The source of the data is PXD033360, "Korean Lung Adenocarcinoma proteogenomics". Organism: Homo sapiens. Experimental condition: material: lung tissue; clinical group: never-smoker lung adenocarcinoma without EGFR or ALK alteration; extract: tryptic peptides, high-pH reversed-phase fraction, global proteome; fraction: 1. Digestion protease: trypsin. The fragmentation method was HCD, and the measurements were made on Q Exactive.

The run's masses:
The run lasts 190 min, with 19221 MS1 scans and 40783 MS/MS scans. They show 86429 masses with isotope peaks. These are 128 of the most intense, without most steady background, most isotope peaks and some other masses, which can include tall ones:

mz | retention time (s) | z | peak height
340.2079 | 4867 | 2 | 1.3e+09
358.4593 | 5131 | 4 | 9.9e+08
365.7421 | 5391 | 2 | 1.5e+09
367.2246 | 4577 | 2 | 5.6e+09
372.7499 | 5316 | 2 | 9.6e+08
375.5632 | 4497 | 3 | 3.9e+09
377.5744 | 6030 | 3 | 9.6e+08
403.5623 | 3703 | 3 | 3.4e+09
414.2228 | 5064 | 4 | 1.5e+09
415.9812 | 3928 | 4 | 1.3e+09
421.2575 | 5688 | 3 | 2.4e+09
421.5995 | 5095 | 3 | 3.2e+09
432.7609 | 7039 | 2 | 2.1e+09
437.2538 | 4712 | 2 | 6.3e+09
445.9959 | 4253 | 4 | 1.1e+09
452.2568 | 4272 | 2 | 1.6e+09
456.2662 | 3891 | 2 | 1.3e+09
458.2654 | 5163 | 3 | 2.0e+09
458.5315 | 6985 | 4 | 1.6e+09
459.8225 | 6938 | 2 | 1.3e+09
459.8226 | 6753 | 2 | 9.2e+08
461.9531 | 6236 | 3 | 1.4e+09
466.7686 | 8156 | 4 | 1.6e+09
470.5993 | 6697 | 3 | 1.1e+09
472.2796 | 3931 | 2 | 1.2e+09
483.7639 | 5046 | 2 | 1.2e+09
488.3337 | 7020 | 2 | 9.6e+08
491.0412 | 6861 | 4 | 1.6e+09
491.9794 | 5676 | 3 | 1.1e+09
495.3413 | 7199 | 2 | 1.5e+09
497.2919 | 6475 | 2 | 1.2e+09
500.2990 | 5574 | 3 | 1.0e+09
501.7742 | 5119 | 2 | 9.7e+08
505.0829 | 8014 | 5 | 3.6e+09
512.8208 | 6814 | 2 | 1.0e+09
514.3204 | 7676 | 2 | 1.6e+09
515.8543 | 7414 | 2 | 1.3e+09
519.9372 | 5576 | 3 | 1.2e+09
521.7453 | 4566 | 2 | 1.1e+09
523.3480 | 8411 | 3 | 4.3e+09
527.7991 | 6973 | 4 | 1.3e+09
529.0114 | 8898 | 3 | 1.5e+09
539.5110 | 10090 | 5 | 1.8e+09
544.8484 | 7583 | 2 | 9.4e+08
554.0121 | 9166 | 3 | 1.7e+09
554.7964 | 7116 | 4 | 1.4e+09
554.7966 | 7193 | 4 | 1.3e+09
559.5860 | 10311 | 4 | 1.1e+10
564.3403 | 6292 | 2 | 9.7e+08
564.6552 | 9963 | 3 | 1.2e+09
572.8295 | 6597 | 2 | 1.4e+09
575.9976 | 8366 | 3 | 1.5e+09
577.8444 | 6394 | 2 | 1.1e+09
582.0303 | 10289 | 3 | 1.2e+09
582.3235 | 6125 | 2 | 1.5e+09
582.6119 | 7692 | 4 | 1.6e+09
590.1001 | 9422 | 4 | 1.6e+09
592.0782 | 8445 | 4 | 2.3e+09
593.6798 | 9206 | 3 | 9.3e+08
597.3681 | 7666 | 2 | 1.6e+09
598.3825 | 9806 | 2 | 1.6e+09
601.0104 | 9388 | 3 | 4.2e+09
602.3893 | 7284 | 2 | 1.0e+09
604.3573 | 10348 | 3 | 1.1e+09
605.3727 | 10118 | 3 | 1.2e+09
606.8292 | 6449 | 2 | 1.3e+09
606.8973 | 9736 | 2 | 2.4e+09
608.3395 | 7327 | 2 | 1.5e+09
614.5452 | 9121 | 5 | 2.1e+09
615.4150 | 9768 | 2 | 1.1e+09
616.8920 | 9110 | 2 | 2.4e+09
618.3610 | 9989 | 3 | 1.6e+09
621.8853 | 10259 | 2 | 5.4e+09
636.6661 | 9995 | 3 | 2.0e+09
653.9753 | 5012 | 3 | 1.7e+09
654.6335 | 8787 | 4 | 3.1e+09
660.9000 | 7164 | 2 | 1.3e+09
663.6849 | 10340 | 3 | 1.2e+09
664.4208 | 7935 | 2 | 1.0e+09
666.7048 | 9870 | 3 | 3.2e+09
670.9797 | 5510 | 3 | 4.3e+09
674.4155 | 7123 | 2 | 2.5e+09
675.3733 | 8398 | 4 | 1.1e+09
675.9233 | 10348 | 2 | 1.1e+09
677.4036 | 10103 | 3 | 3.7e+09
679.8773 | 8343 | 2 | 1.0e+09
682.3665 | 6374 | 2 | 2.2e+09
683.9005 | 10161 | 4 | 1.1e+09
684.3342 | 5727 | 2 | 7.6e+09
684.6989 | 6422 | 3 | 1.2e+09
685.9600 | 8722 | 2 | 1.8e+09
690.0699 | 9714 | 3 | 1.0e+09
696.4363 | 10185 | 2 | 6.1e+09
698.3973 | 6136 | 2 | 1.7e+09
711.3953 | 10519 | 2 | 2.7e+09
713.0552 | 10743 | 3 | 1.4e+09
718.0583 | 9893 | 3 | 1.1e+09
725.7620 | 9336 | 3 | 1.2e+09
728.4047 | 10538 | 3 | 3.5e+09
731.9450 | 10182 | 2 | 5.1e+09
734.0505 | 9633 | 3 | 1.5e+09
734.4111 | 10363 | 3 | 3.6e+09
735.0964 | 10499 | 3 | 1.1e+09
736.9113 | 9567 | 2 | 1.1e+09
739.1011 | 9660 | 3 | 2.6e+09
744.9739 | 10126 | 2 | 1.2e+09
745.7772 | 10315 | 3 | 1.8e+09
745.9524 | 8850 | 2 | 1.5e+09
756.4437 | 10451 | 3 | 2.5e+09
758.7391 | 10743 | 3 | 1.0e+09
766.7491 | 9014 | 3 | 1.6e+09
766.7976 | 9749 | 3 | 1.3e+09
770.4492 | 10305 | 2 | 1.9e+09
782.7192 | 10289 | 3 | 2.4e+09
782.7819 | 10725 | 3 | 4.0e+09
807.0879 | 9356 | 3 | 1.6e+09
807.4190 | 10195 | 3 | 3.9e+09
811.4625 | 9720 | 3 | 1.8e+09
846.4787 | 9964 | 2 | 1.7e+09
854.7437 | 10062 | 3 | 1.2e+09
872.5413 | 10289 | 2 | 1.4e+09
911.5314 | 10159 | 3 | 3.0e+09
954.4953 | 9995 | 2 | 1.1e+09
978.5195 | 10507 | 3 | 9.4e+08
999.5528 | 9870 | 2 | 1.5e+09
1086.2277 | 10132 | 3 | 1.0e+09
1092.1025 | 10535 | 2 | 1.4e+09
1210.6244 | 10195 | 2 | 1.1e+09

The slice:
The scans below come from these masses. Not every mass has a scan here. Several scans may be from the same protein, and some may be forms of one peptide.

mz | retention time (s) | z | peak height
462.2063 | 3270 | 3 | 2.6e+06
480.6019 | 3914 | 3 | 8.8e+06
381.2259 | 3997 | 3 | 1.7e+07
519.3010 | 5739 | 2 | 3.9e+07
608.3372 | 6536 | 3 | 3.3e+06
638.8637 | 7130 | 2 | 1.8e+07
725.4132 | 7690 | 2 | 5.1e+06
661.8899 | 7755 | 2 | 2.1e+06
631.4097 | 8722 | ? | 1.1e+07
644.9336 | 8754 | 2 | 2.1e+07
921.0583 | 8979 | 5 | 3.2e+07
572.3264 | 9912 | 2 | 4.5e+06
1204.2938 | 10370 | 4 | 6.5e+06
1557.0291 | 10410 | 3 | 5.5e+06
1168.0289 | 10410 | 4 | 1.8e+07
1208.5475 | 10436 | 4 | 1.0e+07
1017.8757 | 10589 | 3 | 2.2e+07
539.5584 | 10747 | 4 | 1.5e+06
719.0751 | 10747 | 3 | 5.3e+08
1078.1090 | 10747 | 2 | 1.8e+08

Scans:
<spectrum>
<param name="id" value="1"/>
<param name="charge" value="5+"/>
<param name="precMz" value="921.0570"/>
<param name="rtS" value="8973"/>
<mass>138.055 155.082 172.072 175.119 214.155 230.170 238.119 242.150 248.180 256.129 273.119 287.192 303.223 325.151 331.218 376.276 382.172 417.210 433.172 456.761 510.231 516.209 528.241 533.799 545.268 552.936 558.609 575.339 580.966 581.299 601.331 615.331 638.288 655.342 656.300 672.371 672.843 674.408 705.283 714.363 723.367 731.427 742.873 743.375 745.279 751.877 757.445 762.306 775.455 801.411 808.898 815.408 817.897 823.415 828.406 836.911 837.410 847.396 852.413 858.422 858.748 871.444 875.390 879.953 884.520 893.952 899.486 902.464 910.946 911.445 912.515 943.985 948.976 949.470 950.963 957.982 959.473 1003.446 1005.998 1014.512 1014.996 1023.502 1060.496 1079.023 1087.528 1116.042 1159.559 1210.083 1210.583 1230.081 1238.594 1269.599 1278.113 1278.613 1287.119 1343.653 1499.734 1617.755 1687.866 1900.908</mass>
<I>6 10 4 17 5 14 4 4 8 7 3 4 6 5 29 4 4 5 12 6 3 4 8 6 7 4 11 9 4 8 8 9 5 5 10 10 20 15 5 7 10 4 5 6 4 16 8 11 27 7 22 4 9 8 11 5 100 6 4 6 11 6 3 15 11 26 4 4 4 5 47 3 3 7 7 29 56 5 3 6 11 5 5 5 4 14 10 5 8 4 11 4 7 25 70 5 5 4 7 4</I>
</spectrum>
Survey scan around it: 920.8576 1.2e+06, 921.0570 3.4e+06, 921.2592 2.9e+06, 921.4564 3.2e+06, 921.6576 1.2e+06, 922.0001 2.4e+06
Leading candidate: [+229.1629]-TPFVTHPGYDTGNGIQLPGTSGQQPSVGQQMIFEEHGFRR at M+1 - strong, 95%
Identified fragments:
| m/z | ion |
|---|---|
| 837.410 | b14^2+ |
| 1287.119 | y23^2+ |
| 959.473 | y16^2+ |
| 912.515 | b6 |
| 957.982 | b16^2+ |
| 331.218 | b1 |
| 775.455 | b5 |
| 893.952 | b15^2+ |
| 1278.613 | y23-17^2+ |
| 808.898 | b13^2+ |
| 672.843 | b10^2+ |
| 175.119 | y1 |
| 751.877 | b12^2+ |
| 674.408 | b4 |
| 230.170 | intact tag |
| 1116.042 | y19^2+ |
| 433.172 | internal PGYD |
| 828.406 | b14-18^2+ |
| 1014.996 | y17-17^2+ |
| 884.520 | a6 |
| 1238.594 | y22^2+ |
| 723.367 | b11^2+ |
| 672.371 | y5 |
| 1159.559 | y20^2+ |
| 155.082 | internal PG |
| 615.331 | b9^2+ |
| 575.339 | b3 |
| 817.897 | y13^2+ |
| 1210.583 | y21^2+ isotope |
| 528.241 | internal PGTSGQ |
| 757.445 | b5-18 |
| 801.411 | y6 |
| 256.129 | internal PGT |
| 714.363 | b11-18^2+ |
| 949.470 | b16-17^2+ |
| 950.963 | y16-17^2+ |
| 1278.113 | y23-18^2+ |
| 303.223 | a1 |
| 456.761 | b6^2+ |
| 858.422 | y23^3+ |
| 533.799 | b8^2+ |
| 743.375 | b12-18^2+ isotope |
| 1079.023 | y18-17^2+ |
| 742.873 | b12-18^2+ |
| 1023.502 | y17^2+ |
| 1343.653 | y24^2+ |
| 911.445 | y15^2+ isotope |
| 1060.496 | y8-17 |
| 1210.083 | y21^2+ |
| 214.155 | internal IQ-28 |
| 655.342 | y5-17 |
| 1900.908 | y16-17 |
| 910.946 | y15^2+ |
| 242.150 | internal IQ |
| 238.119 | internal PGT-18 |
| 1617.755 | y13-17 |
| 1087.528 | y18^2+ |
| 172.072 | internal GN |
| 1230.081 | y22-17^2+ |
| 273.119 | internal TGN |
| 948.976 | b16-18^2+ |

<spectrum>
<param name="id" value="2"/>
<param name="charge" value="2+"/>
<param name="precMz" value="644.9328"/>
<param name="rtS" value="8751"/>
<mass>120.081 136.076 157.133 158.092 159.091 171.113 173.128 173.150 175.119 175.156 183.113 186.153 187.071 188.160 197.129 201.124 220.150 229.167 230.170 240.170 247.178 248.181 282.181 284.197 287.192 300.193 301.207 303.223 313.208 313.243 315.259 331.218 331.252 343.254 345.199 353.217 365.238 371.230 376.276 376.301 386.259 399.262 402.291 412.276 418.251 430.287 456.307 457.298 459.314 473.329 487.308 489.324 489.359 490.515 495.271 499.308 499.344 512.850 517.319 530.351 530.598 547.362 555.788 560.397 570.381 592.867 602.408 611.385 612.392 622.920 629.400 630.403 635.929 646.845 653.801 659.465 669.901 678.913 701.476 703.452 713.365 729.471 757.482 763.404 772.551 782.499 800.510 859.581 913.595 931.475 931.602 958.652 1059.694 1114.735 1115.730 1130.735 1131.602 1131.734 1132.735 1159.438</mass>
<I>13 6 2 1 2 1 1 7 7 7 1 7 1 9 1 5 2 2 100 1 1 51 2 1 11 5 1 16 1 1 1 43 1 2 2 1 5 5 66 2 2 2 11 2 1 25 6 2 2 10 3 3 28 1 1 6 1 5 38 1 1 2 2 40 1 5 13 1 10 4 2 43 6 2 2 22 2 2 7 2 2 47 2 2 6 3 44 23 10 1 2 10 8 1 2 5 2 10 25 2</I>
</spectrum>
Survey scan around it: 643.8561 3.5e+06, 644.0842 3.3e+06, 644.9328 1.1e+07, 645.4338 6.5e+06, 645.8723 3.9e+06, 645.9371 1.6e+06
Leading candidate: [+229.1629]-TVSLVAIK[+229.1629] - very strong, 99%
Identified fragments:
| m/z | ion |
|---|---|
| 230.170 | intact tag |
| 376.276 | y1 |
| 729.471 | b5 |
| 800.510 | b6 |
| 331.218 | b1 |
| 630.403 | b4 |
| 560.397 | y3 |
| 517.319 | b3 |
| 489.359 | y2 |
| 430.287 | b2 |
| 859.581 | y6 |
| 659.465 | y4 |
| 303.223 | a1 |
| 602.408 | a4 |
| 402.291 | a2 |
| 612.392 | b4-18 |
| 958.652 | y7 |
| 913.595 | b7 |
| 701.476 | a5 |
| 499.308 | b3-18 |
| 635.929 | precursor-18^2+ |
| 772.551 | y5 |
| 300.193 | internal VSL |
| 201.124 | internal SL |
| 371.230 | internal SLVA |
| 782.499 | b6-18 |
| 489.324 | a3 |
| 412.276 | b2-18 |
| 282.181 | internal VSL-18 |
| 399.262 | internal VSLV |
| 171.113 | internal VA |
| 173.128 | internal SL-28 |
| 284.197 | internal LVA |
| 183.113 | internal SL-18 |

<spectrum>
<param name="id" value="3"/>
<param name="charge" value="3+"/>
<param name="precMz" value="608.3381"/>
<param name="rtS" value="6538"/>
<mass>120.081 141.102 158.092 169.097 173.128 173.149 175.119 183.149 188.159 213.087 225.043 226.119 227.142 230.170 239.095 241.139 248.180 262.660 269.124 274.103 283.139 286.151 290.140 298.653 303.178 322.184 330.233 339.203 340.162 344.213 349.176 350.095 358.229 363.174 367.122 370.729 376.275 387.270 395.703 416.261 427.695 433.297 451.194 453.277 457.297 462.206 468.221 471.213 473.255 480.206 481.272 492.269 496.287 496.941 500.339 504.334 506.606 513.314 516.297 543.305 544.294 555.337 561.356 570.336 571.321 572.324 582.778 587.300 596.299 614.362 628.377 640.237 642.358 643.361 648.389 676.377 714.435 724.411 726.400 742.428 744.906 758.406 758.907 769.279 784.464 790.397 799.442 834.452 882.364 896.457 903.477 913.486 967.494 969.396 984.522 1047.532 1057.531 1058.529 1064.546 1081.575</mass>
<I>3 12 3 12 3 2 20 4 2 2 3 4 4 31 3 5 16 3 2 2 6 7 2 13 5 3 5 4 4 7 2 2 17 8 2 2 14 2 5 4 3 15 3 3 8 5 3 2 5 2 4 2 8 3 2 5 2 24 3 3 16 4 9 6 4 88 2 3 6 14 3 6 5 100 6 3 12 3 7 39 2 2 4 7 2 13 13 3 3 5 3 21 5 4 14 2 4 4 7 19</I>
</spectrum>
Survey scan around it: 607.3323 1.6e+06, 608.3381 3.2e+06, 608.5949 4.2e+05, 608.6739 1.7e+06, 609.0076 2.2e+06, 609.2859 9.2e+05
Leading candidate: [+229.1629]-QVDAVPANGQTPIQR - very strong, 99%
Identified fragments:
| m/z | ion |
|---|---|
| 643.361 | b4 |
| 572.324 | b3 |
| 742.428 | b5 |
| 230.170 | intact tag |
| 513.314 | y4 |
| 913.486 | y8 |
| 175.119 | y1 |
| 1081.575 | b9 |
| 358.229 | b1 |
| 984.522 | y9 |
| 614.362 | y5 |
| 799.442 | y7 |
| 141.102 | internal PA-28 |
| 714.435 | a5 |
| 169.097 | internal PA |
| 457.297 | b2 |
| 496.287 | y4-17 |
| 286.151 | y2-17 |
| 283.139 | internal PAN |
| 896.457 | y8-17 |
| 330.233 | a1 |
| 967.494 | y9-17 |
| 303.178 | y2 |
| 340.162 | internal PANG |
| 416.261 | y3 |
| 339.203 | internal PIQ |
| 158.092 | y1-17 |
| 468.221 | internal PANGQ |

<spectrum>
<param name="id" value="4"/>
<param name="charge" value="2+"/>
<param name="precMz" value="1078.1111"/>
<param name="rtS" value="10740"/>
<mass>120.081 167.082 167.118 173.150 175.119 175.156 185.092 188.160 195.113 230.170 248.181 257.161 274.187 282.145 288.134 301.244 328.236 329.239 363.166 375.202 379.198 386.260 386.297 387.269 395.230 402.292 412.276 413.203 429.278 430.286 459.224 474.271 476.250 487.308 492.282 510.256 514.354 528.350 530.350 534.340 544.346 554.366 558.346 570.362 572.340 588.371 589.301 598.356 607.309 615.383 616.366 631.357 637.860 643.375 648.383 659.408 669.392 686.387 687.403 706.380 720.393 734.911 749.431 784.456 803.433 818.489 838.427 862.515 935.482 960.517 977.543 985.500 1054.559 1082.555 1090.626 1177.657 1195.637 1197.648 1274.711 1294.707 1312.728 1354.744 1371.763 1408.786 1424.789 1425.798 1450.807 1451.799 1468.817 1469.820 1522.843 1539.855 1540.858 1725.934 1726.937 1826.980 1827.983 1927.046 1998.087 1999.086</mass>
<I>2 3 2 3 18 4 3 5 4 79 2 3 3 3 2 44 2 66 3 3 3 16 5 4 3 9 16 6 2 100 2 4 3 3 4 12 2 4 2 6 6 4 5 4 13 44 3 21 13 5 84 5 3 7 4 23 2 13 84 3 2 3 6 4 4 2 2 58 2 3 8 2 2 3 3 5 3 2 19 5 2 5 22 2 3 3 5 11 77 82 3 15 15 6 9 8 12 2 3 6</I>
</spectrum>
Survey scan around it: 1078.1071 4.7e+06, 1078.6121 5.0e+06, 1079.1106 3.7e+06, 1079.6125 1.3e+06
Leading candidate: [+229.1629]-VTWAPPPSIDLTNFLVR - very strong, 99%
Identified fragments:
| m/z | ion |
|---|---|
| 430.286 | b2 |
| 616.366 | b3 |
| 687.403 | b4 |
| 1469.820 | y13 isotope |
| 230.170 | intact tag |
| 1468.817 | y13 |
| 329.239 | b1 |
| 862.515 | y7 |
| 301.244 | a1 |
| 588.371 | a3 |
| 659.408 | a4 |
| 1371.763 | y12 |
| 598.356 | b3-18 |
| 1274.711 | y11 |
| 175.119 | y1 |
| 412.276 | b2-18 |
| 1540.858 | y14 isotope |
| 1539.855 | y14 |
| 607.309 | internal PPPSID |
| 686.387 | y12^2+ |
| 510.256 | internal PPSID |
| 1827.983 | y16 isotope |
| 1451.799 | y13-17 |
| 402.292 | a2 |
| 1726.937 | y15 isotope |
| 977.543 | y8 |
| 1826.980 | y16 |
| 749.431 | y6 |
| 534.340 | y4 |
| 1725.934 | y15 |
| 413.203 | internal PSID |
| 1450.807 | y13-18 |
| 1354.744 | y12-17 |
| 631.357 | y5-17 |
| 1177.657 | y10 |
| 784.456 | b5 |
| 387.269 | y3 |
| 492.282 | internal PPPSI |
| 648.383 | y5 |
| 195.113 | internal PP |
| 474.271 | internal NFLV |
| 185.092 | internal PS |
| 1090.626 | y9 |
| 379.198 | internal PPPS |
| 395.230 | internal PPSI |
| 167.082 | internal PS-18 |
| 476.250 | internal LTNF |
| 734.911 | y13^2+ |
| 637.860 | y11^2+ |
| 960.517 | y8-17 |
| 257.161 | y2-17 |
| 282.145 | internal PPS |
| 363.166 | internal TNF |
| 274.187 | y2 |
| 375.202 | internal NFL |
| 669.392 | b4-18 |
| 167.118 | internal PP-28 |
| 288.134 | internal TW |
| 120.081 | imm(F) |

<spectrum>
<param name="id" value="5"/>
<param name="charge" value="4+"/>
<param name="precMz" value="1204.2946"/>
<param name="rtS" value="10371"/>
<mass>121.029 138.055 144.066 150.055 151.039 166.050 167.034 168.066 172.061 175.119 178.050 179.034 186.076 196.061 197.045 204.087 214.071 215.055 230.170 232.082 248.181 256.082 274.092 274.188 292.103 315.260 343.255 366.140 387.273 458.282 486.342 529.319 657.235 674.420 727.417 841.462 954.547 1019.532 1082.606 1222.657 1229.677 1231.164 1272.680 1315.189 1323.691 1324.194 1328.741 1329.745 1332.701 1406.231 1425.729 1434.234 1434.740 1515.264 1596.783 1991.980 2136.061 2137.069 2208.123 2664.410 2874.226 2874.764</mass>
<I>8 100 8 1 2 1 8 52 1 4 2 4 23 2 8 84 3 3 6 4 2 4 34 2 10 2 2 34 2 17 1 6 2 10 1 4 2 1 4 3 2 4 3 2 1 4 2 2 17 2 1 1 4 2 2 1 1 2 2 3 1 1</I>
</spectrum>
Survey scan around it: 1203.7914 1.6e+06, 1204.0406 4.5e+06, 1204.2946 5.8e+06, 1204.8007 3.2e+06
Leading candidate: [+229.1629]-LDAPTNLQFVNETDSTVLVR, glycosylated (about 2353 Da of glycan, composition uncertain) - strong, 90%
Identified fragments:
| m/z | ion |
|---|---|
| 138.055 | ox HexNAc fragment |
| 204.087 | ox HexNAc |
| 168.066 | ox HexNAc-2H2O |
| 366.140 | ox HexHexNAc |
| 186.076 | ox HexNAc-H2O |
| 1332.701 | Y1^2+ |
| 458.282 | b2 |
| 674.420 | y6 |
| 144.066 | ox HexNAc fragment |
| 529.319 | b3 |
| 230.170 | intact tag |
| 175.119 | y1 |
| 1231.164 | Y0^2+ |
| 1434.740 | Y2^2+ isotope |
| 1082.606 | b8 |
| 841.462 | b6 |
| 2664.410 | Y1 |
| 954.547 | b7 |
| 343.255 | b1 |
| 387.273 | y3 |
| 315.260 | a1 |
| 1329.745 | b10 isotope |
| 1328.741 | b10 |
| 1229.677 | b9 |
| 1515.264 | Y3^2+ |
| 274.188 | y2 |
| 1434.234 | Y2^2+ |
| 727.417 | b5 |
| 486.342 | y4 |
| 1019.532 | y9 |

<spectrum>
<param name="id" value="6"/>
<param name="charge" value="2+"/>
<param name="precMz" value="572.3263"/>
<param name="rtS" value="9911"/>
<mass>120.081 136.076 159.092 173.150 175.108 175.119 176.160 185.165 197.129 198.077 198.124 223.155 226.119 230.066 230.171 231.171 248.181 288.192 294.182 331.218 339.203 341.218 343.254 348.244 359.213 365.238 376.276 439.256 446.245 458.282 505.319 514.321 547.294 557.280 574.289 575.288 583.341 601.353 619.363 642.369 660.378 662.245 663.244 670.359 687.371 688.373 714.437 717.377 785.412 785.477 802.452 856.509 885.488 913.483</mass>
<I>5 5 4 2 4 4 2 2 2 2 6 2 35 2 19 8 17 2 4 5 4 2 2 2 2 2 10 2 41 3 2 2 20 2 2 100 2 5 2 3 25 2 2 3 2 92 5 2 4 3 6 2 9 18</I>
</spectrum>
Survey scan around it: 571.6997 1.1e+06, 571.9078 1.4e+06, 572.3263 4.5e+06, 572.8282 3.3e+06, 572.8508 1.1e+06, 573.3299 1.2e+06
Leading candidate: [+229.1629]-TDELPQLV - very strong, 99%
Identified fragments:
| m/z | ion |
|---|---|
| 575.288 | b3 |
| 688.373 | b4 |
| 446.245 | b2 |
| 226.119 | internal PQ |
| 660.378 | a4 |
| 547.294 | a3 |
| 230.171 | intact tag |
| 913.483 | b6 |
| 885.488 | a6 |
| 231.171 | y2 |
| 198.124 | internal PQ-28 |
| 331.218 | b1 |
| 339.203 | internal LPQ |
| 670.359 | b4-18 |
| 341.218 | y3-18 |
| 439.256 | y4-17 |
| 557.280 | b3-18 |

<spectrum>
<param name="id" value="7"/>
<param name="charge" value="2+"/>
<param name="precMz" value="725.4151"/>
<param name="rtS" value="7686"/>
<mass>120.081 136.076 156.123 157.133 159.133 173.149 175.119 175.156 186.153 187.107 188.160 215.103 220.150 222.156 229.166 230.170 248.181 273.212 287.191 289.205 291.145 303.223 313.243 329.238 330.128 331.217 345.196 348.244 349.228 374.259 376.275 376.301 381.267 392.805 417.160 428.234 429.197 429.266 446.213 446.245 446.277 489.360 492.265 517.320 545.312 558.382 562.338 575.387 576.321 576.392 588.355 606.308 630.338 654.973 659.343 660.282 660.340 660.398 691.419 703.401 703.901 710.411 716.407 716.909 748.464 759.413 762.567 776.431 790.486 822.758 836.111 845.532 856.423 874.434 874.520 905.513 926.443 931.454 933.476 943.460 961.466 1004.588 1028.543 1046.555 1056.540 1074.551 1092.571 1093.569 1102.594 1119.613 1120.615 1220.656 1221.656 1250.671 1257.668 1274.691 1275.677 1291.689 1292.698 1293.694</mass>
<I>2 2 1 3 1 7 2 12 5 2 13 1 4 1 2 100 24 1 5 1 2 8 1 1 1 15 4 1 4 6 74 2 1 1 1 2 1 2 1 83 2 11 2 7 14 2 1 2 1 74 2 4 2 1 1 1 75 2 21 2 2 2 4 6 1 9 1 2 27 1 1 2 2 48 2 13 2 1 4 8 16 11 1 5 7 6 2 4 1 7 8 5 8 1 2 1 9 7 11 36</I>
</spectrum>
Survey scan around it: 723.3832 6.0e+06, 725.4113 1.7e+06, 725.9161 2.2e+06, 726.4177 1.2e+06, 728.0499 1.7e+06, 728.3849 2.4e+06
Leading candidate: [+229.1629]-TDVDVDSIK[+229.1629] - very strong, 99%
Identified fragments:
| m/z | ion |
|---|---|
| 230.170 | intact tag |
| 446.245 | b2 |
| 660.340 | b4 |
| 576.392 | y3 |
| 376.275 | y1 |
| 874.434 | b6 |
| 790.486 | y5 |
| 691.419 | y4 |
| 961.466 | b7 |
| 331.217 | b1 |
| 545.312 | b3 |
| 905.513 | y6 |
| 489.360 | y2 |
| 1004.588 | y7 |
| 759.413 | b5 |
| 1120.615 | y8 isotope |
| 943.460 | b7-18 |
| 303.223 | a1 |
| 517.320 | a3 |
| 1119.613 | y8 |
| 1056.540 | b8-18 |
| 1074.551 | b8 |
| 716.909 | precursor-18^2+ isotope |
| 1046.555 | a8 |
| 716.407 | precursor-18^2+ |
| 933.476 | a7 |
| 558.382 | y3-18 |
| 187.107 | internal DV-28 |
| 428.234 | b2-18 |
| 856.423 | b6-18 |
| 330.128 | internal DVD |
| 215.103 | internal DV |
| 429.197 | internal DVDV |
| 417.160 | internal DVDS |

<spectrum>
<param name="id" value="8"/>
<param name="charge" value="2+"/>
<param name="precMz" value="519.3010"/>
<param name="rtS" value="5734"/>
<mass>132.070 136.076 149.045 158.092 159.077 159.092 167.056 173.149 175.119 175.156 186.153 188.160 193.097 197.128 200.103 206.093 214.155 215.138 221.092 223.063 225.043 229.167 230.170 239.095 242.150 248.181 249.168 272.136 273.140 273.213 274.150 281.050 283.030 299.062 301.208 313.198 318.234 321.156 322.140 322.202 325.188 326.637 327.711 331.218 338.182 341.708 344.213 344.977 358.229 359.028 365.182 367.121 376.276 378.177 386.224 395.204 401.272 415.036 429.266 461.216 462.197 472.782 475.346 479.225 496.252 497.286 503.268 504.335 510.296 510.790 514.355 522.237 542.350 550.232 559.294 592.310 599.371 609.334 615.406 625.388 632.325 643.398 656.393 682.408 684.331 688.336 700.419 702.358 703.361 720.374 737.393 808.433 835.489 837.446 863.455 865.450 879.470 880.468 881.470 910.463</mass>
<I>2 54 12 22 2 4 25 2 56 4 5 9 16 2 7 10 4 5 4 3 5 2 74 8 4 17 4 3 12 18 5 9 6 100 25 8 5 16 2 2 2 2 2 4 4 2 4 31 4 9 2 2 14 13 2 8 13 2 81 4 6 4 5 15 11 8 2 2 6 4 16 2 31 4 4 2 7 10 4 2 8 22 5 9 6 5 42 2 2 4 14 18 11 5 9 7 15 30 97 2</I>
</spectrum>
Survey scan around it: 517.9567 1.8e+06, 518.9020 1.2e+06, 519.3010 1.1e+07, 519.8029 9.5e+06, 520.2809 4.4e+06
Leading candidate: [+229.1629]-AQITGYR - very strong, 99%
Identified fragments:
| m/z | ion |
|---|---|
| 429.266 | b2 |
| 230.170 | intact tag |
| 175.119 | y1 |
| 136.076 | imm(Y) |
| 700.419 | b5 |
| 542.350 | b3 |
| 301.208 | b1 |
| 643.398 | b4 |
| 158.092 | y1-17 |
| 273.213 | a1 |
| 193.097 | internal GY-28 |
| 321.156 | y2-17 |
| 514.355 | a3 |
| 479.225 | y4-17 |
| 737.393 | y6 |
| 401.272 | a2 |
| 378.177 | y3-17 |
| 496.252 | y4 |
| 609.334 | y5 |
| 682.408 | b5-18 |
| 395.204 | y3 |
| 510.296 | precursor-18^2+ |
| 215.138 | internal IT |
| 221.092 | internal GY |
| 242.150 | internal QI |
| 615.406 | a4 |
| 214.155 | internal QI-28 |
| 720.374 | y6-17 |
| 338.182 | y2 |
| 510.790 | precursor-17^2+ |
| 197.128 | internal IT-18 |
| 322.140 | internal TGY |
| 592.310 | y5-17 |
| 159.077 | internal TG |
| 625.388 | b4-18 |

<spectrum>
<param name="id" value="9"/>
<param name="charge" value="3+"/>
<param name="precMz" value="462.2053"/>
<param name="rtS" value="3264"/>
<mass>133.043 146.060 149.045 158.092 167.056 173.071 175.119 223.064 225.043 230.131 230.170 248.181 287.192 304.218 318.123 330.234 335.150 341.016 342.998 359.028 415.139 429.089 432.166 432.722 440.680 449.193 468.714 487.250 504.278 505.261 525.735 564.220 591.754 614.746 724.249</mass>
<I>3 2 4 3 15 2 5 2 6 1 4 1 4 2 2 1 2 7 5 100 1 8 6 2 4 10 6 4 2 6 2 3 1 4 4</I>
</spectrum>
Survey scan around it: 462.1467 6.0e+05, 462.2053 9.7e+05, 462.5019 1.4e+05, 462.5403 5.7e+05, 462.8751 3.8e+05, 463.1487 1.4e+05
Leading candidate: [+229.1629]-GW[+31.9898]RC[+57.0215]DNC[+57.0215]R - strong, 90%
Identified fragments:
| m/z | ion |
|---|---|
| 449.193 | y3 |
| 505.261 | b2 |
| 432.166 | y3-17 |
| 468.714 | b5^2+ |
| 175.119 | y1 |
| 487.250 | b2-18 |
| 287.192 | b1 |
| 724.249 | y5 |
| 230.170 | intact tag |
| 440.680 | y6^2+ |
| 564.220 | y4 |
| 133.043 | imm(C(cam)) |
| 158.092 | y1-17 |
| 335.150 | y2 |
| 525.735 | b6^2+ |
| 318.123 | y2-17 |

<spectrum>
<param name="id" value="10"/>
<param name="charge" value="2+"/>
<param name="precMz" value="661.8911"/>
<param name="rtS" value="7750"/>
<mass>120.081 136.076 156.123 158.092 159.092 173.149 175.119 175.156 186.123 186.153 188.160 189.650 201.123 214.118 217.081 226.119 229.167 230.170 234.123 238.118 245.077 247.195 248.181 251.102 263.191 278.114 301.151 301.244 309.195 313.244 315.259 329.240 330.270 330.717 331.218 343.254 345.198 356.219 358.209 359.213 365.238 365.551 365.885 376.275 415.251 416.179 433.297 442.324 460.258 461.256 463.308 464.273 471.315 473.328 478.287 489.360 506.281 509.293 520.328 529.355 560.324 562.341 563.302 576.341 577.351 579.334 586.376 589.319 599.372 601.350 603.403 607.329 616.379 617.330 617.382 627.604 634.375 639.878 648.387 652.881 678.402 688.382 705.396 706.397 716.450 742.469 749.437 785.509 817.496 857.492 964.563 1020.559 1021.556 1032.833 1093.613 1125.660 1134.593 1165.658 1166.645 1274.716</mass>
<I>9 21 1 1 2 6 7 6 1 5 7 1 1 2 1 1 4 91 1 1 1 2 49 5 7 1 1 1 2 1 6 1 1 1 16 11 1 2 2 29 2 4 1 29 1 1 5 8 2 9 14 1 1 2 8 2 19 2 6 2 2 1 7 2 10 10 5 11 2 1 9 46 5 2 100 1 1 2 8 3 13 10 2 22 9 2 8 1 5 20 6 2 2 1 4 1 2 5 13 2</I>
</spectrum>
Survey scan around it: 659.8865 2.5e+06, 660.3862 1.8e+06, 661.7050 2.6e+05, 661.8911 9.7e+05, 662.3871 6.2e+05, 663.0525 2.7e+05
Leading candidate: [+229.1629]-EFTVPGSK[+229.1629] - very strong, 99%
Identified fragments:
| m/z | ion |
|---|---|
| 617.382 | y4 |
| 230.170 | intact tag |
| 607.329 | b3 |
| 359.213 | b1 |
| 376.275 | y1 |
| 706.397 | b4 |
| 506.281 | b2 |
| 331.218 | a1 |
| 463.308 | y2 |
| 678.402 | a4 |
| 589.319 | b3-18 |
| 579.334 | a3 |
| 688.382 | b4-18 |
| 120.081 | imm(F) |
| 716.450 | y5 |
| 478.287 | a2 |
| 520.328 | y3 |
| 964.563 | y7 |
| 817.496 | y6 |
| 652.881 | precursor-18^2+ |
| 599.372 | y4-18 |
| 309.195 | y4^2+ |
| 201.123 | internal TV |

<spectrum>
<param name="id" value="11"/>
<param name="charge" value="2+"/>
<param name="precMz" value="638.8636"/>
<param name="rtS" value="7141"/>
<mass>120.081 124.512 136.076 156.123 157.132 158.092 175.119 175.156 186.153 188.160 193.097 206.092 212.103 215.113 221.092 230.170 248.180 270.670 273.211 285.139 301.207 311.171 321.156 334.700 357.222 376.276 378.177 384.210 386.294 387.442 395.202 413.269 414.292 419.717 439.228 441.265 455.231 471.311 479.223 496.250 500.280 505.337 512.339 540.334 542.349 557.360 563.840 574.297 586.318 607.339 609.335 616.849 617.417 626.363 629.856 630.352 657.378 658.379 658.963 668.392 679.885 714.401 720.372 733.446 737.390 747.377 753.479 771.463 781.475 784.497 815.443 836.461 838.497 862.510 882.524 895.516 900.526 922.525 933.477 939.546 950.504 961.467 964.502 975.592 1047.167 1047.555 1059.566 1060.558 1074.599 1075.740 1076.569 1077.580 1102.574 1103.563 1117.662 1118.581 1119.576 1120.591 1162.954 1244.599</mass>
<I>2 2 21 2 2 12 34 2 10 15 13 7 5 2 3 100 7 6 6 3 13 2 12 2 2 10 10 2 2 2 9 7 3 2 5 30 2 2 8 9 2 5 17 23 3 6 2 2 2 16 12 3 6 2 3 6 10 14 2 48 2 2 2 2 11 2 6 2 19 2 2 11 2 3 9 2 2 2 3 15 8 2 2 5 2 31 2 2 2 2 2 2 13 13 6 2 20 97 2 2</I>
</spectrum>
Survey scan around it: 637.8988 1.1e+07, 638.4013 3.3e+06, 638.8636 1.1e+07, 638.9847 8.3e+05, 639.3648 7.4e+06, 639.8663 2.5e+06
Leading candidate: [+229.1629]-PNVQLTGYR - very strong, 99%
Identified fragments:
| m/z | ion |
|---|---|
| 230.170 | intact tag |
| 668.392 | b4 |
| 175.119 | y1 |
| 441.265 | b2 |
| 540.334 | b3 |
| 136.076 | imm(Y) |
| 781.475 | b5 |
| 512.339 | a3 |
| 939.546 | b7 |
| 158.092 | y1-17 |
| 609.335 | y5 |
| 321.156 | y2-17 |
| 836.461 | y7 |
| 737.390 | y6 |
| 378.177 | y3-17 |
| 882.524 | b6 |
| 496.250 | y4 |
| 395.202 | y3 |
| 950.504 | y8 |
| 479.223 | y4-17 |
| 413.269 | a2 |
| 753.479 | a5 |
| 630.352 | precursor-17^2+ |
| 629.856 | precursor-18^2+ |
| 933.477 | y8-17 |
| 922.525 | b7-17 |
| 720.372 | y6-17 |

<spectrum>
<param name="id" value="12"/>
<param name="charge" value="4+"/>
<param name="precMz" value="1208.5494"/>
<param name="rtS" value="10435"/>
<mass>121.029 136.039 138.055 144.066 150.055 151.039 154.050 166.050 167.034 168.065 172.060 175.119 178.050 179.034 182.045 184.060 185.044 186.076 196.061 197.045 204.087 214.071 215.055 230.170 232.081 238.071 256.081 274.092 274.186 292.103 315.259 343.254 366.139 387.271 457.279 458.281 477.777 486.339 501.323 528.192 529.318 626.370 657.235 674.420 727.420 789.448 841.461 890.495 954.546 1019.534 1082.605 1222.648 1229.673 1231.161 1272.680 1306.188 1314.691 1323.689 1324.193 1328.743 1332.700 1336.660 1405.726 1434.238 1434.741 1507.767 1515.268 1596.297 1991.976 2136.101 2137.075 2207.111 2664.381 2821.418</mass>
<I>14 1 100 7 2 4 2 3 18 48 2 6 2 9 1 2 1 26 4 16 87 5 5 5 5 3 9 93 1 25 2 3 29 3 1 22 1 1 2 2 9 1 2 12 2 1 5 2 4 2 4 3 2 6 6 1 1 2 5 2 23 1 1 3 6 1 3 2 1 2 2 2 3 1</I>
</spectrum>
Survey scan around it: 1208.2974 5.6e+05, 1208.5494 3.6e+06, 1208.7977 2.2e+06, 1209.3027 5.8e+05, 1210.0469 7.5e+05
Leading candidate: [+229.1629]-LDAPTNLQFVNETDSTVLVR, glycosylated (about 2368 Da of glycan, composition uncertain), taking the precursor as the M+2 isotope peak - strong, 90%
Identified fragments:
| m/z | ion |
|---|---|
| 138.055 | ox HexNAc fragment |
| 274.092 | ox NeuAc-H2O |
| 204.087 | ox HexNAc |
| 168.065 | ox HexNAc-2H2O |
| 366.139 | ox HexHexNAc |
| 186.076 | ox HexNAc-H2O |
| 292.103 | ox NeuAc |
| 1332.700 | Y1^2+ |
| 458.281 | b2 |
| 674.420 | y6 |
| 529.318 | b3 |
| 144.066 | ox HexNAc fragment |
| 1231.161 | Y0^2+ |
| 175.119 | y1 |
| 1434.741 | Y2^2+ isotope |
| 230.170 | intact tag |
| 841.461 | b6 |
| 1082.605 | b8 |
| 954.546 | b7 |
| 387.271 | y3 |
| 1434.238 | Y2^2+ |
| 2664.381 | Y1 |
| 1515.268 | Y3^2+ |
| 343.254 | b1 |
| 890.495 | y8 |
| 1229.673 | b9 |
| 1328.743 | b10 |
| 1019.534 | y9 |
| 1596.297 | Y4^2+ |
| 315.259 | a1 |
| 528.192 | ox Hex2HexNAc |
| 657.235 | ox HexHexNAcNeuAc |
| 501.323 | a3 |
| 727.420 | b5 |
| 789.448 | y7 |
| 274.186 | y2 |
| 486.339 | y4 |
| 1405.726 | Y1+Fuc^2+ |
| 1507.767 | y13 |
| 626.370 | b4 |

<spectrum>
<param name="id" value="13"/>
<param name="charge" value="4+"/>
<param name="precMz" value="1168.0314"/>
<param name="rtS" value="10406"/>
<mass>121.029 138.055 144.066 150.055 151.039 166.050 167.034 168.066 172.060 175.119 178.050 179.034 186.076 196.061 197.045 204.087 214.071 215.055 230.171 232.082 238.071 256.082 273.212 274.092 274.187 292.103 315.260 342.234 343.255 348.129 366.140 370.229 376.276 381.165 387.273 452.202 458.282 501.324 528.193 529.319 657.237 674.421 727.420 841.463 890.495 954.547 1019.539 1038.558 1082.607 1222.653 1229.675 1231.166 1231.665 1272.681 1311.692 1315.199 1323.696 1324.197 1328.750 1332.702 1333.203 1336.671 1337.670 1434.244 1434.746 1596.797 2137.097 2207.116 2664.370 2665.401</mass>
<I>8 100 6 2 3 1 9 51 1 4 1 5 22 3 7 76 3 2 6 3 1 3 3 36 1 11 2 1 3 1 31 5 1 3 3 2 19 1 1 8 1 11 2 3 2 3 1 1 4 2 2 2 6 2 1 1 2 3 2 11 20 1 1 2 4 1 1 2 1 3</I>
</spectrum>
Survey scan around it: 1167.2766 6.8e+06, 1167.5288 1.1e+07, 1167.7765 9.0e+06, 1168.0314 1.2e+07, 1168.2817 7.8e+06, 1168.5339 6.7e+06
Leading candidate: [+229.1629]-LDAPTNLQFVNETDSTVLVR with an N-glycan of about 2206 Da, composition not settled, taking the precursor as the M+2 isotope peak - strong, 90%
Identified fragments:
| m/z | ion |
|---|---|
| 138.055 | ox HexNAc fragment |
| 204.087 | ox HexNAc |
| 168.066 | ox HexNAc-2H2O |
| 274.092 | ox NeuAc-H2O |
| 366.140 | ox HexHexNAc |
| 186.076 | ox HexNAc-H2O |
| 1333.203 | Y1^2+ isotope |
| 458.282 | b2 |
| 1332.702 | Y1^2+ |
| 674.421 | y6 |
| 292.103 | ox NeuAc |
| 529.319 | b3 |
| 144.066 | ox HexNAc fragment |
| 230.171 | intact tag |
| 1231.665 | Y0^2+ isotope |
| 175.119 | y1 |
| 1082.607 | b8 |
| 1434.746 | Y2^2+ isotope |
| 841.463 | b6 |
| 343.255 | b1 |
| 954.547 | b7 |
| 387.273 | y3 |
| 1231.166 | Y0^2+ |
| 890.495 | y8 |
| 1328.750 | b10 |
| 315.260 | a1 |
| 1434.244 | Y2^2+ |
| 727.420 | b5 |
| 1229.675 | b9 |
| 501.324 | a3 |
| 1019.539 | y9 |
| 274.187 | y2 |
| 528.193 | ox Hex2HexNAc |
| 657.237 | ox HexHexNAcNeuAc |

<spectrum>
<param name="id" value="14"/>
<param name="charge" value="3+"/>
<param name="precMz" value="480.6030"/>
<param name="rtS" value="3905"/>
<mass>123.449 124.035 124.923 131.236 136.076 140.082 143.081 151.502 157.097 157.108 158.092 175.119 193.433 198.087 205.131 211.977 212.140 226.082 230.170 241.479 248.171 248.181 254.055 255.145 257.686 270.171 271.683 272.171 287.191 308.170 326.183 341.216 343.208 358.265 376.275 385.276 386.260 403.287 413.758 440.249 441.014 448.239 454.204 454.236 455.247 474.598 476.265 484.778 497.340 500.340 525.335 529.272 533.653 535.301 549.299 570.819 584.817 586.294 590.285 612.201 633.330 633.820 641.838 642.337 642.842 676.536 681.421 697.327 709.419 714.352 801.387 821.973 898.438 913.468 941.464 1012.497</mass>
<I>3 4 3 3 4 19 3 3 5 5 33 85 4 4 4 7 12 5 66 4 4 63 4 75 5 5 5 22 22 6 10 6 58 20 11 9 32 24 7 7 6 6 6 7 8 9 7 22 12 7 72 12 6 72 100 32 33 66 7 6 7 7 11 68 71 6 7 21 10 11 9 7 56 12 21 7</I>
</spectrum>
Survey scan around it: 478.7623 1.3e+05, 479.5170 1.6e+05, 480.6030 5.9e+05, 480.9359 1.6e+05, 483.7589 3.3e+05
Leading candidate: [+229.1629]-GVRPSQGGEAPR - very strong, 99%
Identified fragments:
| m/z | ion |
|---|---|
| 549.299 | b9^2+ |
| 175.119 | y1 |
| 255.145 | y2-17 |
| 525.335 | b3-17 |
| 230.170 | intact tag |
| 586.294 | y6 |
| 343.208 | y3 |
| 898.438 | y9 |
| 158.092 | y1-17 |
| 584.817 | b10^2+ |
| 386.260 | b2 |
| 272.171 | y2 |
| 287.191 | b1 |
| 484.778 | b8^2+ |
| 697.327 | y7-17 |
| 358.265 | a2 |
| 529.272 | y5 |
| 714.352 | y7 |
| 709.419 | b5-17 |
| 326.183 | y3-17 |
| 801.387 | y8 |
| 474.598 | precursor-18^3+ |
| 454.236 | y4-18 |
| 476.265 | b8-17^2+ |
| 271.683 | b3^2+ |
| 157.108 | y1-18 |

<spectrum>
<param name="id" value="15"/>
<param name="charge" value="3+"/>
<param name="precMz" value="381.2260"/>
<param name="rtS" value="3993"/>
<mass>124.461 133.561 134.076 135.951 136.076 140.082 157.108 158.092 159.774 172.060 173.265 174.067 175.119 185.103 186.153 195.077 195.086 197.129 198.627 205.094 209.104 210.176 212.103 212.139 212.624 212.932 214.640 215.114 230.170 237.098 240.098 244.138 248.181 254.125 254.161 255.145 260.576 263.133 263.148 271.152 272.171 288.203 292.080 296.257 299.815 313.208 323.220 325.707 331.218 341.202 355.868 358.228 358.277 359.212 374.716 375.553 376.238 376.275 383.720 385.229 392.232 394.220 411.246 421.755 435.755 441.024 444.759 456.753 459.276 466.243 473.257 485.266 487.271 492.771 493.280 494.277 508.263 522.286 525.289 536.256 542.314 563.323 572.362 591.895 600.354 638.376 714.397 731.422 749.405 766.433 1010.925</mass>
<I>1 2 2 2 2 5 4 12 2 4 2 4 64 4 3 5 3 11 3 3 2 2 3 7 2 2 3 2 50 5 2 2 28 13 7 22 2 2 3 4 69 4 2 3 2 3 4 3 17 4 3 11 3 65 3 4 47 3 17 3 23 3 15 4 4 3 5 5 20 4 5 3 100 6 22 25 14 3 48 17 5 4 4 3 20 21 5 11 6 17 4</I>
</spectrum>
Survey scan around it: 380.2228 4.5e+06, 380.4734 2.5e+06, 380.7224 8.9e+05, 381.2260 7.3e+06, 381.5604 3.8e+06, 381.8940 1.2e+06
Leading candidate: [+229.1629]-EQLNRPR - very strong, 99%
Identified fragments:
| m/z | ion |
|---|---|
| 487.271 | b2 |
| 272.171 | y2 |
| 359.212 | b1 |
| 175.119 | y1 |
| 230.170 | intact tag |
| 525.289 | y4-17 |
| 392.232 | y6^2+ |
| 255.145 | y2-17 |
| 638.376 | y5-17 |
| 459.276 | a2 |
| 600.354 | b3 |
| 383.720 | y6-17^2+ |
| 331.218 | a1 |
| 766.433 | y6-17 |
| 411.246 | y3-17 |
| 158.092 | y1-17 |
| 254.161 | y2-18 |
| 542.314 | y4 |
| 714.397 | b4 |
| 435.755 | b5^2+ |
| 375.553 | precursor-17^3+ |
| 572.362 | a3 |
| 157.108 | y1-18 |
| 271.152 | internal NR |
| 214.640 | y3^2+ |
| 263.148 | y4-17^2+ |

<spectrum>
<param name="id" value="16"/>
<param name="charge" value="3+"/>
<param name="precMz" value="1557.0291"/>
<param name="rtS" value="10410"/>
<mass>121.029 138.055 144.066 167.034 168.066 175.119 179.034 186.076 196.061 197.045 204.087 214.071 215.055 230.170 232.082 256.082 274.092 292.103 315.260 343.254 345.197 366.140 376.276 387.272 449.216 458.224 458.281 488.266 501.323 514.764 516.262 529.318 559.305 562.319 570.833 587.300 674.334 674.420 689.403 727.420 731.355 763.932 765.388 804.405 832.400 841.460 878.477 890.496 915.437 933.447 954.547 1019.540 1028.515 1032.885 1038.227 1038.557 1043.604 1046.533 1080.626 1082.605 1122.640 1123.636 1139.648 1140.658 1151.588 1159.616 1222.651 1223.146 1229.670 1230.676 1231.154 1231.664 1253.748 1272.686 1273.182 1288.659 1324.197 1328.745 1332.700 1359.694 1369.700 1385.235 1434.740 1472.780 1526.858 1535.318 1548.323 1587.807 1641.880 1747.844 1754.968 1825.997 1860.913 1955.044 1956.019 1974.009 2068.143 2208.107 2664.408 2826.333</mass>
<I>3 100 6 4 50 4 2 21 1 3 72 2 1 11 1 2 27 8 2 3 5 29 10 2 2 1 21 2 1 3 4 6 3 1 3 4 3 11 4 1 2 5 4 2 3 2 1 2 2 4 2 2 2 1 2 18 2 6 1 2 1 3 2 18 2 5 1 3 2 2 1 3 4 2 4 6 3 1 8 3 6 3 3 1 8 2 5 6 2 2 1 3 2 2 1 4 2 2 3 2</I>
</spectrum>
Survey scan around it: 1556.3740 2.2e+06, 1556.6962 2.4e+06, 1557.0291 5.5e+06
Leading candidate: [+229.1629]-LDAPTNLQFVNETDSTVLVR, glycosylated (about 2206 Da of glycan, composition uncertain), taking the precursor as the M+2 isotope peak - strong, 90%
Identified fragments:
| m/z | ion |
|---|---|
| 138.055 | ox HexNAc fragment |
| 204.087 | ox HexNAc |
| 168.066 | ox HexNAc-2H2O |
| 366.140 | ox HexHexNAc |
| 274.092 | ox NeuAc-H2O |
| 458.281 | b2 |
| 186.076 | ox HexNAc-H2O |
| 674.420 | y6 |
| 230.170 | intact tag |
| 292.103 | ox NeuAc |
| 1332.700 | Y1^2+ |
| 529.318 | b3 |
| 144.066 | ox HexNAc fragment |
| 175.119 | y1 |
| 343.254 | b1 |
| 1231.664 | Y0^2+ isotope |
| 2664.408 | Y1 |
| 1082.605 | b8 |
| 954.547 | b7 |
| 841.460 | b6 |
| 315.260 | a1 |
| 387.272 | y3 |
| 890.496 | y8 |
| 1230.676 | b9 isotope |
| 1019.540 | y9 |
| 1229.670 | b9 |
| 727.420 | b5 |
| 1328.745 | b10 |
| 1231.154 | Y0^2+ |
| 501.323 | a3 |

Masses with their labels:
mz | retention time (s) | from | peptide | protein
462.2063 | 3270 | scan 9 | [+229.1629]-GW[+31.9898]RC[+57.0215]DNC[+57.0215]R | FN1
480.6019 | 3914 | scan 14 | [+229.1629]-GVRPSQGGEAPR | FN1
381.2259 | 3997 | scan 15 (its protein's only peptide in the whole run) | [+229.1629]-EQLNRPR | MRPS34 (rests on one peptide)
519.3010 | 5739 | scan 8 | [+229.1629]-AQITGYR | FN1
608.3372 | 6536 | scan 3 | [+229.1629]-QVDAVPANGQTPIQR | FN1
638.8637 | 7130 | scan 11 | [+229.1629]-PNVQLTGYR | FN1
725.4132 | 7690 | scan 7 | [+229.1629]-TDVDVDSIK[+229.1629] | FN1
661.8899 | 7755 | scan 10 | [+229.1629]-EFTVPGSK[+229.1629] | FN1
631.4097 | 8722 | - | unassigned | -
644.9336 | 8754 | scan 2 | [+229.1629]-TVSLVAIK[+229.1629] | FN1
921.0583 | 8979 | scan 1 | [+229.1629]-TPFVTHPGYDTGNGIQLPGTSGQQPSVGQQMIFEEHGFRR at M+1 | FN1
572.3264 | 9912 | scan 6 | [+229.1629]-TDELPQLV | FN1
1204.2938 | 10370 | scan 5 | [+229.1629]-LDAPTNLQFVNETDSTVLVR carrying about 2353 Da of N-glycan of unsettled composition | FN1
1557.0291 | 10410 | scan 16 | [+229.1629]-LDAPTNLQFVNETDSTVLVR, glycosylated (about 2206 Da of glycan, composition uncertain), taking the precursor as the M+2 isotope peak | FN1
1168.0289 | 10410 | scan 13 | [+229.1629]-LDAPTNLQFVNETDSTVLVR, glycosylated (about 2206 Da of glycan, composition uncertain), taking the precursor as the M+2 isotope peak | FN1
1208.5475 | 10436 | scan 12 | [+229.1629]-LDAPTNLQFVNETDSTVLVR, glycosylated (about 2368 Da of glycan, composition uncertain), taking the precursor as the M+2 isotope peak | FN1
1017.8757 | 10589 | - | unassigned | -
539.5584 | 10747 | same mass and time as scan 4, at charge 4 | [+229.1629]-VTWAPPPSIDLTNFLVR | FN1
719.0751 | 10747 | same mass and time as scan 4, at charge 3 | [+229.1629]-VTWAPPPSIDLTNFLVR | FN1
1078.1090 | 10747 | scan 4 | [+229.1629]-VTWAPPPSIDLTNFLVR | FN1

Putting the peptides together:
- Scans 1, 2, 3, 4, 5, 6, 7, 8, 9, 10, 11, 12, 13, 14 and 16: 12 peptides of Fibronectin (FN1, P02751). These scans cover residues 997-1016, 1022-1028, 1063-1070, 1118-1129, 1376-1392, 1584-1591, 1732-1740, 1836-1844, 1936-1950, 2082-2089, 2111-2150 and 2418-2425 of its 2477 residues.